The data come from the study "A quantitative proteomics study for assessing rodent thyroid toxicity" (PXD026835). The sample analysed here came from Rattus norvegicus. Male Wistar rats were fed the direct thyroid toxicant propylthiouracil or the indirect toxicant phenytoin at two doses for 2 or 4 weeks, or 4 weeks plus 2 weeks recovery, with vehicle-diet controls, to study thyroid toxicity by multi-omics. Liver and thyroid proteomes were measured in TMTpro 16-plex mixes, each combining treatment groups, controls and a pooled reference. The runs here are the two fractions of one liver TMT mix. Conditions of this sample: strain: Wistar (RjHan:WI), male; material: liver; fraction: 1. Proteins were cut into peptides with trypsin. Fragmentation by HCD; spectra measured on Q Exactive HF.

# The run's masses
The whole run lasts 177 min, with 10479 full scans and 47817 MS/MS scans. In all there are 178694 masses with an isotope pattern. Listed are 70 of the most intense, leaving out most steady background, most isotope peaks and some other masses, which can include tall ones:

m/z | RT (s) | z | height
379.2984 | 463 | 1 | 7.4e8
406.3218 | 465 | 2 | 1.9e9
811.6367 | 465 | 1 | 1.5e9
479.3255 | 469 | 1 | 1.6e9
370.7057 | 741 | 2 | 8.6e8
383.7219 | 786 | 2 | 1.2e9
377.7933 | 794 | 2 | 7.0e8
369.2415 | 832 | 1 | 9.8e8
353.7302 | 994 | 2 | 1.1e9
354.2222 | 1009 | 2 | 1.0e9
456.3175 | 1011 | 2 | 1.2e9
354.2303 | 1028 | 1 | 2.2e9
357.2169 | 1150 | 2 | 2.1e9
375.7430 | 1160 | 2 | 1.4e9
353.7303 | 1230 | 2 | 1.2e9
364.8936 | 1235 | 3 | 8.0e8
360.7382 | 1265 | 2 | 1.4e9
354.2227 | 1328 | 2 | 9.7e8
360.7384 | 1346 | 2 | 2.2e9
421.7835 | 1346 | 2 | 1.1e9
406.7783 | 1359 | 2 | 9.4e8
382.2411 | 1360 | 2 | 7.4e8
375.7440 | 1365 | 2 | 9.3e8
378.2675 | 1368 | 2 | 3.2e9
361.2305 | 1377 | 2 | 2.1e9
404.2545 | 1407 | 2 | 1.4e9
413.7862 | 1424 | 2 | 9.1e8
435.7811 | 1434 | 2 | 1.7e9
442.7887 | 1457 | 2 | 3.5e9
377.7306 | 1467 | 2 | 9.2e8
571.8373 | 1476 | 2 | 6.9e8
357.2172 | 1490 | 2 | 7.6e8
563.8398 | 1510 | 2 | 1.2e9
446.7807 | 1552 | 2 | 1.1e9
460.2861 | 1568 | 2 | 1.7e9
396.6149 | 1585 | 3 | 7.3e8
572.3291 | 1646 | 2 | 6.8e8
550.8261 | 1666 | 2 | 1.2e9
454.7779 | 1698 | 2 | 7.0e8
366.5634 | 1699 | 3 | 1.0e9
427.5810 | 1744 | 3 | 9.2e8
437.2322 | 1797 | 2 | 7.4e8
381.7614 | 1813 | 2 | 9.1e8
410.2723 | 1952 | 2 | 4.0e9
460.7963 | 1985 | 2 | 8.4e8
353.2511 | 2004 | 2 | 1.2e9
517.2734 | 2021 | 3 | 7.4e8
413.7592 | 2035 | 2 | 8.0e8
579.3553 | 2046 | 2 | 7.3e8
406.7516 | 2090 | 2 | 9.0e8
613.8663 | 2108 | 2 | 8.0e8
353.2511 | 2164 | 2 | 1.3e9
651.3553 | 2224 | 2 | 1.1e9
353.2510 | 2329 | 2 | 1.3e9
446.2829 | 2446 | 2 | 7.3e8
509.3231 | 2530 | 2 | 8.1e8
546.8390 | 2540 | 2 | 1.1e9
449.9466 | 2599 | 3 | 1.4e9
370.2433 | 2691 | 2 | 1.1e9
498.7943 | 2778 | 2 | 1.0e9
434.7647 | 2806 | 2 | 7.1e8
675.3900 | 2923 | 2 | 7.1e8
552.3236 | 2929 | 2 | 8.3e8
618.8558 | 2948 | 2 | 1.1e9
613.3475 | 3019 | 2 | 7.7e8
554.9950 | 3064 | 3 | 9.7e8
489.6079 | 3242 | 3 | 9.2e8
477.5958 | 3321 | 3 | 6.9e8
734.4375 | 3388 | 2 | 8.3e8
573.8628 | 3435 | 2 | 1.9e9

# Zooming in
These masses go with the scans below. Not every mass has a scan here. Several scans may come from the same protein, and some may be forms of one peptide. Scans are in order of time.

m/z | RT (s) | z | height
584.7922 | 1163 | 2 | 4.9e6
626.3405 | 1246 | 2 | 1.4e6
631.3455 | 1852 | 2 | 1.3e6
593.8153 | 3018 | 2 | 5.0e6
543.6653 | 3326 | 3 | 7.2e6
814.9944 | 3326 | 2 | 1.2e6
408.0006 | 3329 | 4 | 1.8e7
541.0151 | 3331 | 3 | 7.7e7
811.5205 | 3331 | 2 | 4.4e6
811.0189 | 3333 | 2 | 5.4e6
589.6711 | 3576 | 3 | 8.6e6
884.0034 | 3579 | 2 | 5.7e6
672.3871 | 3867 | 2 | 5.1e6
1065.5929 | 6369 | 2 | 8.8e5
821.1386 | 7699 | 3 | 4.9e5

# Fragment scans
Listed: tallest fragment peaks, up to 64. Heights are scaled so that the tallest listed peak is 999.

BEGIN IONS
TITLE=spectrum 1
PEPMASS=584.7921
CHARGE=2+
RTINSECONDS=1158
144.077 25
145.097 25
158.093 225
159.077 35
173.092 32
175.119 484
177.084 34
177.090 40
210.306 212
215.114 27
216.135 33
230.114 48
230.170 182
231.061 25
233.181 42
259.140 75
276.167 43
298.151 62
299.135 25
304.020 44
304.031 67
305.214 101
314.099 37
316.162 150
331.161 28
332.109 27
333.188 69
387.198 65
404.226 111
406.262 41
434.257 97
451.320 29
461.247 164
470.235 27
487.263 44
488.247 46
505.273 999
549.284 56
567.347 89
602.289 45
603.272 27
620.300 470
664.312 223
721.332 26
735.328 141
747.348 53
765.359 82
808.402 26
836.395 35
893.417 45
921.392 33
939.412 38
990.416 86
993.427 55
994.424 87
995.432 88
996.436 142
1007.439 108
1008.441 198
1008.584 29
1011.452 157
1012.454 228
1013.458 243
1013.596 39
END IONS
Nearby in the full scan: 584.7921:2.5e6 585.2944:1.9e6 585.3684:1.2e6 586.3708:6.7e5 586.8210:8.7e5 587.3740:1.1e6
Fragment assignments: int. TA-CO 145.097; y1-NH3 158.093; int. GT 159.077; int. TA 173.092; y1 175.119; int. TAG 230.114; int. DD 231.061; y2-NH3 259.140; y2 276.167; whole tag 305.214; int. DDT-H2O 314.099; y3-NH3 316.162; int. TAGT 331.161; int. DDT 332.109; y3 333.188; y4-NH3 387.198; y4 404.226; a1 406.262; b1 434.257; y5-H2O 487.263; y5-NH3 488.247; y5 505.273; b2 549.284; y6-H2O 602.289; y6-NH3 603.272; y6 620.300; b3 664.312; y7 735.328; b4-H2O 747.348; b4 765.359; a5 808.402; b5 836.395; b6 893.417
Sequence: (tmtpro)-EDDTAGTR 0.99

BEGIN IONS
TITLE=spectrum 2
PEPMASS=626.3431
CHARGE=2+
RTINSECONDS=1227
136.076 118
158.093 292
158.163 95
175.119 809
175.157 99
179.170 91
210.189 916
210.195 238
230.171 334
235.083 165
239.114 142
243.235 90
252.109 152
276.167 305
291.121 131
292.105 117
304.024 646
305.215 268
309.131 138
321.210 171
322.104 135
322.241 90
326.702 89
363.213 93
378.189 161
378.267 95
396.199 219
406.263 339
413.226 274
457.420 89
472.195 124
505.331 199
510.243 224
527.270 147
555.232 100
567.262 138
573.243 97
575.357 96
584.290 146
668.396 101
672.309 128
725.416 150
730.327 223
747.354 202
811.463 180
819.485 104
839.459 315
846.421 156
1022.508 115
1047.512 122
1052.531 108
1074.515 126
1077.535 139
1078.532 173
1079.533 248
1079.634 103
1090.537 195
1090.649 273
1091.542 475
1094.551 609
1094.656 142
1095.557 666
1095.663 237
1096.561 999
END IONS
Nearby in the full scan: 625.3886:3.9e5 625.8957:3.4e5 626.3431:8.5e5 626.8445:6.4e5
Fragment assignments: Imm-Y 136.076; y1-NH3 158.093; y1 175.119; y2 276.167; whole tag 305.215; int. GNH 309.131; a1 378.267; y3-NH3 396.199; b1 406.263; y3 413.226; int. YGNH 472.195; b2 505.331; y4-NH3 510.243; y4 527.270; y5-NH3 567.262; y5 584.290; b3 668.396; b4 725.416; y6-NH3 730.327; y6 747.354; a5 811.463; b5 839.459; y7 846.421
Sequence: (tmtpro)-TVYGNHTR 0.99

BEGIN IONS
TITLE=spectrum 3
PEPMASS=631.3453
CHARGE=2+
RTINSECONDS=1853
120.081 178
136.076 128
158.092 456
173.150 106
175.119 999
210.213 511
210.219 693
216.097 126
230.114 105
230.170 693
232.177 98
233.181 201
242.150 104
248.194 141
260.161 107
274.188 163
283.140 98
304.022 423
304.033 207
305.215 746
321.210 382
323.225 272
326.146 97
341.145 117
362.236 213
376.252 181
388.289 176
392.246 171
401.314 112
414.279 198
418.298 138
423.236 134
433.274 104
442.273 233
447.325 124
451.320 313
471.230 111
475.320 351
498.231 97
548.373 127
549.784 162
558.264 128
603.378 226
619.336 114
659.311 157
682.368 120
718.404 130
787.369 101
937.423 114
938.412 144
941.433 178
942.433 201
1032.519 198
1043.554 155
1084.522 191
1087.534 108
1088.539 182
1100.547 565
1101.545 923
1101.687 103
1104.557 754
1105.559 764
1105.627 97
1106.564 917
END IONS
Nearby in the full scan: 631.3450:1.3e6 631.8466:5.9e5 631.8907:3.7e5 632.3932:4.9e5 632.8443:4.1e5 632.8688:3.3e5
Fragment assignments: none made
Sequence: none found

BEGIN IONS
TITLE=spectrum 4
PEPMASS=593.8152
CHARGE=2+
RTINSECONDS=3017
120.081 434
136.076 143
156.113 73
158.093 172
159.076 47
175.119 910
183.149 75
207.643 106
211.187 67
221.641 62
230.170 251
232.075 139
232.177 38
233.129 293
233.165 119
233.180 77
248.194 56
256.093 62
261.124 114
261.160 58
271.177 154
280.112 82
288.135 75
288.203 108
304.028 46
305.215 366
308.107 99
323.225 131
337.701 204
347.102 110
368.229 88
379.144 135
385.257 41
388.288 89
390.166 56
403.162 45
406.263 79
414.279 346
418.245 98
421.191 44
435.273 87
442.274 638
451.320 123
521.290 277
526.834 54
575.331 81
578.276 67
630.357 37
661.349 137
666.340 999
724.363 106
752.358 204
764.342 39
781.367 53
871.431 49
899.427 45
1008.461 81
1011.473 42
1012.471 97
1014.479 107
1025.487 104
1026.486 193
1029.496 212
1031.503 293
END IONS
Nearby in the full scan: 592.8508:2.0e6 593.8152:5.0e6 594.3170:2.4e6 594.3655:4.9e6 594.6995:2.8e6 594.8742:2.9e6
Fragment assignments: Imm-F 120.081; y1-NH3 158.093; y1 175.119; y2-NH3 271.177; y2 288.203; whole tag 305.215; int. DAC(cam) 347.102; int. AC(cam)F 379.144; b1 406.263; y3-NH3 418.245; int. C(cam)FI 421.191; y3 435.273; b2 521.290; y4-NH3 578.276; y5 666.340; a4 724.363; b4 752.358; y6-NH3 764.342; y6 781.367; a5 871.431; b5 899.427
Sequence: (tmtpro)-TDAC(cam)FIR 0.95

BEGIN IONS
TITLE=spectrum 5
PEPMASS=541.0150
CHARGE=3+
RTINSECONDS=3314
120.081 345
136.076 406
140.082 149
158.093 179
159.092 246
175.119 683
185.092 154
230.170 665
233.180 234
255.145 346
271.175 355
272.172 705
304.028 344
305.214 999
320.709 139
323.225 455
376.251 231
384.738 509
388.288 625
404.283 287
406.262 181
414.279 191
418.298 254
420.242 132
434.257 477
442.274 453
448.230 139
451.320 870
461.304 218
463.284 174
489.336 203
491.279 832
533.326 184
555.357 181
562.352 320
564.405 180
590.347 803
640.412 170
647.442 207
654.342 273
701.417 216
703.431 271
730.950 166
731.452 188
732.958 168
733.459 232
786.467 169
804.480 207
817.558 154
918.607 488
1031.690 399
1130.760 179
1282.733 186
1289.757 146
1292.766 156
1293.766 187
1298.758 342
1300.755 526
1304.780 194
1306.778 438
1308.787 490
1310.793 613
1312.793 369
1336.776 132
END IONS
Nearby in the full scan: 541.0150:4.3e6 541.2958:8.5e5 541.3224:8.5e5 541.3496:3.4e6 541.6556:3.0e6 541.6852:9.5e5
Fragment assignments: y1-NH3 158.093; y1 175.119; y2-NH3 255.145; y2 272.172; whole tag 305.214; a2 463.284; b2 491.279; a3 562.352; b3 590.347; int. TLK(tmtpro) 647.442; b4 703.431; b5-H2O 786.467; b5 804.480; y4 817.558; y5 918.607; y6 1031.690; y7 1130.760
Sequence: (tmtpro)-GEVITLK(tmtpro)PR 0.99

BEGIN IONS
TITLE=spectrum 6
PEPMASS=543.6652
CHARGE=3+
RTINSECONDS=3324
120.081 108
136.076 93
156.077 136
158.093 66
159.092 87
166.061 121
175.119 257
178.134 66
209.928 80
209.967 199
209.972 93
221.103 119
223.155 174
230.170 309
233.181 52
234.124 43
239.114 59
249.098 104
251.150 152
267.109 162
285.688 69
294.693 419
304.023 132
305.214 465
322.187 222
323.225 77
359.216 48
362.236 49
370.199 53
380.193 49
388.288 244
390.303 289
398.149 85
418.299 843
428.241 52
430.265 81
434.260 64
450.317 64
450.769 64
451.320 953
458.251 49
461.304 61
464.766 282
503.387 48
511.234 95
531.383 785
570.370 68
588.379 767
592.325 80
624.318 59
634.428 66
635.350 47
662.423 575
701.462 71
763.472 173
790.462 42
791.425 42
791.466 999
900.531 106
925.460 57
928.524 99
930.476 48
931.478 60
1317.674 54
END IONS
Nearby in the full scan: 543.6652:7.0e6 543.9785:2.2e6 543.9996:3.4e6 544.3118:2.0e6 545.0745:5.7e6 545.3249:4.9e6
Fragment assignments: int. HI-CO 223.155; int. EH-CO 239.114; int. EH-H2O 249.098; int. HI 251.150; int. EH 267.109; y2++ 294.693; whole tag 305.214; int. EHI 380.193; a1 390.303; int. MEH 398.149; b1 418.299; y1 451.320; b5++ 464.766; a2 503.387; int. LMEH 511.234; b2 531.383; y2-H2O 570.370; y2 588.379; a3 634.428; b3 662.423; y3 701.462; a4 763.472; b4 791.466; a5 900.531; b5 928.524
Sequence: (tmtpro)-ILMEHIHK(tmtpro) 0.99

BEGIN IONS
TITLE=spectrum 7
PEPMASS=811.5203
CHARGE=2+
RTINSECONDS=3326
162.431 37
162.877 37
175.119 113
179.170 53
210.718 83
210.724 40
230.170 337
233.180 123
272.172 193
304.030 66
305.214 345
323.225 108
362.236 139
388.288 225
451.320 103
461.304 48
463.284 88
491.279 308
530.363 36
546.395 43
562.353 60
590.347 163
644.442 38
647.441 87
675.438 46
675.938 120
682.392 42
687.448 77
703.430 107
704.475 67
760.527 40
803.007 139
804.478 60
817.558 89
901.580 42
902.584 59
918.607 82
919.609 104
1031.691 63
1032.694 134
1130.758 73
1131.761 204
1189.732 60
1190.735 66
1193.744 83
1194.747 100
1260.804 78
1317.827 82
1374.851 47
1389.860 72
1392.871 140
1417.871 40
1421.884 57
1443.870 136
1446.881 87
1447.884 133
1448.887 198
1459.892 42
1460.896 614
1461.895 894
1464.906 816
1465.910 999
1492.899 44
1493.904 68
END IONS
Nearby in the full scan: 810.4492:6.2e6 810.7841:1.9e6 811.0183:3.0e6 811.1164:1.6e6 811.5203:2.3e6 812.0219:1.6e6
Fragment assignments: y1 175.119; y2 272.172; whole tag 305.214; b1 362.236; a2 463.284; b2 491.279; a3 562.353; b3 590.347; b7++ 675.438; b7++ iso1 675.938; y3-NH3 687.448; b4 703.430; y3 704.475; b5 804.478; y4 817.558; y5-NH3 901.580; y5-NH3 iso1 902.584; y5 918.607; y5 iso1 919.609; y6 1031.691; y6 iso1 1032.694; y7 1130.758; y7 iso1 1131.761
Sequence: (tmtpro)-GEVITLK(tmtpro)PR via the M+1 peak 0.99

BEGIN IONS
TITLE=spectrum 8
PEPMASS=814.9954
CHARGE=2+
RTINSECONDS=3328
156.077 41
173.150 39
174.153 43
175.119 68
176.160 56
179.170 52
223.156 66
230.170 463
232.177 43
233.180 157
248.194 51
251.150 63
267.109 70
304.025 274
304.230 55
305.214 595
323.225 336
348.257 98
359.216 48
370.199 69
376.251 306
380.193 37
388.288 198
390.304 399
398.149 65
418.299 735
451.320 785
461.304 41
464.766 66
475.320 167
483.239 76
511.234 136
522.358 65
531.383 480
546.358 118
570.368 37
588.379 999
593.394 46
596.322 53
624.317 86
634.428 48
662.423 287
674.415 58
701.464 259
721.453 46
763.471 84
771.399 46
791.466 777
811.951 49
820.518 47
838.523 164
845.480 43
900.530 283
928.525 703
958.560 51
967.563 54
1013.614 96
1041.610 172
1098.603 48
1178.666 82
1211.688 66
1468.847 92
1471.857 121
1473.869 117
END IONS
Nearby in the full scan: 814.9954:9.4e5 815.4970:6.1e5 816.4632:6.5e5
The same neutral mass as scan 6, in a different charge state and at about the same time. Shared peaks include that scan's b2, b3, b4, b5, b5++, y1, y2 and y3.
Fragment assignments: int. HI-CO 223.156; int. HI 251.150; int. EH 267.109; whole tag 305.214; int. EHI 380.193; a1 390.304; int. MEH 398.149; b1 418.299; y1 451.320; b5++ 464.766; int. LMEH 511.234; b2 531.383; y2-H2O 570.368; y2 588.379; a3 634.428; b3 662.423; y3 701.464; a4 763.471; b4 791.466; y4 838.523; a5 900.530; b5 928.525; y5 967.563; a6 1013.614; b6 1041.610; y6 1098.603; b7 1178.666; y7 1211.688
Sequence: (tmtpro)-ILMEHIHK(tmtpro) 0.99

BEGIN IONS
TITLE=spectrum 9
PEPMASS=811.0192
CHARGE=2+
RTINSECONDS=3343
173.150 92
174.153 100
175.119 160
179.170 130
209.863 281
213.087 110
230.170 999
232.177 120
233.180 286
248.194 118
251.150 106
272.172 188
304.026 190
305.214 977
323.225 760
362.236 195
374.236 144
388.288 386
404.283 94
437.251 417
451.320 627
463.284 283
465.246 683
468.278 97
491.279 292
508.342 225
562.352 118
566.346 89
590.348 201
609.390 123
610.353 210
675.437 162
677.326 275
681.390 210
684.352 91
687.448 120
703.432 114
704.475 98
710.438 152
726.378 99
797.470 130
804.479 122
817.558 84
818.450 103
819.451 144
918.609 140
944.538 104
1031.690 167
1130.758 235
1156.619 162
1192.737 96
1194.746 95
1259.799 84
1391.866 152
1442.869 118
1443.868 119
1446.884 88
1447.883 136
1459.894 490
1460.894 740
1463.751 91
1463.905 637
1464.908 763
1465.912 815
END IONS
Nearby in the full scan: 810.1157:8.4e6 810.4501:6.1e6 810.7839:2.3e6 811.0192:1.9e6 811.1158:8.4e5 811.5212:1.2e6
Same neutral mass as scan 5, at another charge and at about the same time. Recurring here: that scan's b4, b5, y1, y2, y4, y5, y6 and y7.
Fragment assignments: y1 175.119; y2 272.172; whole tag 305.214; b1 362.236; a2 463.284; b2 491.279; a3 562.352; b3 590.348; b7++ 675.437; y3-NH3 687.448; b4 703.432; y3 704.475; b5 804.479; y4 817.558; y5 918.609; y6 1031.690; y7 1130.758; y8 1259.799
Sequence: (tmtpro)-GEVITLK(tmtpro)PR 0.99

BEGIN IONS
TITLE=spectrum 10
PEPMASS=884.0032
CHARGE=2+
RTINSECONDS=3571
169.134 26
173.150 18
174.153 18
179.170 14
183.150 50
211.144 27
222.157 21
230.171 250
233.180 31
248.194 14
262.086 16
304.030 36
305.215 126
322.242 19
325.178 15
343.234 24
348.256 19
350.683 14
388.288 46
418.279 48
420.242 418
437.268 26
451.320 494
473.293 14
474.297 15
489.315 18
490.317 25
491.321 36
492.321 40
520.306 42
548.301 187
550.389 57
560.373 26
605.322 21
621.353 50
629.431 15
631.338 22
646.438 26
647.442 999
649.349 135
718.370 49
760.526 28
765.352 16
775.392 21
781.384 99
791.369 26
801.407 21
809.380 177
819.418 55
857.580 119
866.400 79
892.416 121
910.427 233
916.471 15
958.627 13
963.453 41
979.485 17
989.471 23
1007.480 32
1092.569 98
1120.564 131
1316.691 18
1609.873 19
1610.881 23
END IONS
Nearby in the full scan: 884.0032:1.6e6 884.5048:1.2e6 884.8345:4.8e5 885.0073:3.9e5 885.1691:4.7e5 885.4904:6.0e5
Fragment assignments: int. PI-CO 183.150; int. PI 211.144; int. TC(cam) 262.086; whole tag 305.215; b1 420.242; y1 451.320; a2 520.306; b2 548.301; y2 550.389; a3 621.353; y3-H2O 629.431; b3-H2O 631.338; y3 647.442; b3 649.349; y4 760.526; a4 781.384; b4-H2O 791.369; b4 809.380; y5 857.580; b5-H2O 892.416; b5 910.427; y6 958.627; a6 979.485; b6-H2O 989.471; b6 1007.480; a7 1092.569; b7 1120.564; b9 1316.691
Sequence: (tmtpro)-DQTC(cam)TPIPVK(tmtpro) 0.99

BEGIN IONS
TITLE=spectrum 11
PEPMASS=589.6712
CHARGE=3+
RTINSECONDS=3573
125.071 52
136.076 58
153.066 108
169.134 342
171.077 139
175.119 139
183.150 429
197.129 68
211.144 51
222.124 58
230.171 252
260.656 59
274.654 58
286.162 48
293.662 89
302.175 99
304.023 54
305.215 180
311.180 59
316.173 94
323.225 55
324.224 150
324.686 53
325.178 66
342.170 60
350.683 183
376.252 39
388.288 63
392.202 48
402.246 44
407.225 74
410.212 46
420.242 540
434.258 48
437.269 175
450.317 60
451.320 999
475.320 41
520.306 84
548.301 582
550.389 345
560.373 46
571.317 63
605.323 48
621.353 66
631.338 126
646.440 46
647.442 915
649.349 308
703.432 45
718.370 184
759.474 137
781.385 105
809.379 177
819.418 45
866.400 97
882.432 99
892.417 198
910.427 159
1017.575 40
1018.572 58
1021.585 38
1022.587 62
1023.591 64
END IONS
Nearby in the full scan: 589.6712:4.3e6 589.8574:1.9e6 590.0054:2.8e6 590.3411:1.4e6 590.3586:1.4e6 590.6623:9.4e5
Same neutral mass as scan 10, at another charge and at about the same time. Recurring here: that scan's b1, b2, b3, b4, b5, y1, y2 and y3.
Fragment assignments: int. PV-CO 169.134; int. PI-CO 183.150; int. PV 197.129; int. PI 211.144; whole tag 305.215; y3++ 324.224; b1 420.242; y1 451.320; a2 520.306; b2 548.301; y2 550.389; a3 621.353; b3-H2O 631.338; y3 647.442; b3 649.349; a4 781.385; b4 809.379; a5 882.432; b5-H2O 892.417; b5 910.427
Sequence: (tmtpro)-DQTC(cam)TPIPVK(tmtpro) 0.99

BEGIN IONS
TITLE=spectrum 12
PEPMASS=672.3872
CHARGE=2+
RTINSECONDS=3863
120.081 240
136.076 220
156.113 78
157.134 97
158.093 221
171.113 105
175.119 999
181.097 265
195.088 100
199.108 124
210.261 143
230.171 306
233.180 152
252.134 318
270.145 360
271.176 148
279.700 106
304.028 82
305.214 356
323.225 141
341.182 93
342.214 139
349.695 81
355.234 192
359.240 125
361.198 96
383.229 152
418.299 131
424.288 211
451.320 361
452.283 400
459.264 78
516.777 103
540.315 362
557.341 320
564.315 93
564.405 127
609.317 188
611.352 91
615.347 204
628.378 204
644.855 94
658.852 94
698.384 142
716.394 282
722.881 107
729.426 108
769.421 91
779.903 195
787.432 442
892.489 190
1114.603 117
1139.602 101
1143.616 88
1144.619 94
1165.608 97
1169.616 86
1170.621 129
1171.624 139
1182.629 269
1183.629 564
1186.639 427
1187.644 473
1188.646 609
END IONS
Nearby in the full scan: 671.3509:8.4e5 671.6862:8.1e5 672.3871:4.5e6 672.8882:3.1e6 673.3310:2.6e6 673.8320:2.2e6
Fragment assignments: Imm-F 120.081; Imm-Y 136.076; y1-NH3 158.093; y1 175.119; int. TAP-H2O 252.134; int. TAP 270.145; y2-NH3 271.176; whole tag 305.214; int. APTA 341.182; y3-NH3 342.214; y3 359.240; int. PTAI 383.229; a1 424.288; b1 452.283; y5-NH3 540.315; y5 557.341; y6-NH3 611.352; b2 615.347; y6 628.378; b3-H2O 698.384; b3 716.394; y7 729.426; b4-H2O 769.421; b4 787.432; y8 892.489
Sequence: (tmtpro)-FYTAPTAIR 0.99

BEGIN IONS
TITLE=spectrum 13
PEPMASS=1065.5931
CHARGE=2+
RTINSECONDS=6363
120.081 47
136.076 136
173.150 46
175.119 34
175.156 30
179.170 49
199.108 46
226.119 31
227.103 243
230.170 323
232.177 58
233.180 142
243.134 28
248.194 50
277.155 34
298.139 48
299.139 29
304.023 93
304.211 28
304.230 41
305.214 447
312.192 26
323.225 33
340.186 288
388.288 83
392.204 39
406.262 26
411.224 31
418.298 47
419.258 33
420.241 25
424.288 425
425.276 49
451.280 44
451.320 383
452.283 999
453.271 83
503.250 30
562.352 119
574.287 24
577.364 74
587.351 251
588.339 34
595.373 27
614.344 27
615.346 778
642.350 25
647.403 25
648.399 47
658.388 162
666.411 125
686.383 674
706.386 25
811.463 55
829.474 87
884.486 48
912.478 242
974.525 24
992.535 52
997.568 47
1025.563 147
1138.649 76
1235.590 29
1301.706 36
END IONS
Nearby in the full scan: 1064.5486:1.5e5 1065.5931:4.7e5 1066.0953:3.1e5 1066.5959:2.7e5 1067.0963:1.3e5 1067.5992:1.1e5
Fragment assignments: none made
Sequence: unidentified

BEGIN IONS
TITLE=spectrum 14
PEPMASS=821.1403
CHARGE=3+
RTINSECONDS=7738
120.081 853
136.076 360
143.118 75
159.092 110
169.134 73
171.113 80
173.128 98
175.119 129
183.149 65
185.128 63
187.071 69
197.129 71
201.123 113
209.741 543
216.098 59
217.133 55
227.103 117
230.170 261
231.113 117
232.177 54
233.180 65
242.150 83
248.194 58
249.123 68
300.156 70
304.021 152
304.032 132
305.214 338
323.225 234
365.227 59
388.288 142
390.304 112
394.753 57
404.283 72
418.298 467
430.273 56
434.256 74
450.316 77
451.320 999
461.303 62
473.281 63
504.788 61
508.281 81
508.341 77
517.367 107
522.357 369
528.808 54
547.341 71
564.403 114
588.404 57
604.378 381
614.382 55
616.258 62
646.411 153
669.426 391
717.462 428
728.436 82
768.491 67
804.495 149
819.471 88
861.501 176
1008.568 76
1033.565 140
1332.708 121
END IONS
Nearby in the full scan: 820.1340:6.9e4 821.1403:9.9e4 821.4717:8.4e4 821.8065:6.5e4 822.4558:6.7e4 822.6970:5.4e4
Fragment assignments: none made
Sequence: no reliable match

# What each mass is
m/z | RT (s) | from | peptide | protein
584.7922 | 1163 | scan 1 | (tmtpro)-EDDTAGTR | Dpys
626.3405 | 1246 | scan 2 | (tmtpro)-TVYGNHTR | Acss2
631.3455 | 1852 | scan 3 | unassigned | -
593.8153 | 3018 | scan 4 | (tmtpro)-TDAC(cam)FIR | a variant or close relative of Psmc2
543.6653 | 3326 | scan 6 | (tmtpro)-ILMEHIHK(tmtpro) | Rpl19
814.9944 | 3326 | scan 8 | (tmtpro)-ILMEHIHK(tmtpro) | Rpl19
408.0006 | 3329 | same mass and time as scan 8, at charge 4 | (tmtpro)-ILMEHIHK(tmtpro) | Rpl19
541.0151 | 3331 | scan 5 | (tmtpro)-GEVITLK(tmtpro)PR | Dpys
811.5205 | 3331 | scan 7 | (tmtpro)-GEVITLK(tmtpro)PR via the M+1 peak | Dpys
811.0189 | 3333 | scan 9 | (tmtpro)-GEVITLK(tmtpro)PR | Dpys
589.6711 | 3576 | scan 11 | (tmtpro)-DQTC(cam)TPIPVK(tmtpro) | Dpys
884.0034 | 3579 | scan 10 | (tmtpro)-DQTC(cam)TPIPVK(tmtpro) | Dpys
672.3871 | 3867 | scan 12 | (tmtpro)-FYTAPTAIR | Acss2
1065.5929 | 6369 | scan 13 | unassigned | -
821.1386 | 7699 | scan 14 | unassigned | -

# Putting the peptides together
- Scans 1, 5, 7, 9, 10 and 11: 3 peptides of Dihydropyrimidinase (Dpys, Q63150). These scans cover residues 480-489, 495-503 and 507-514 of its 519 residues.
- Scans 2 and 12: 2 peptides of Propionate--CoA ligase (Acss2, A0A8I6GJ11). These scans cover residues 433-441 and 555-562 of its 728 residues.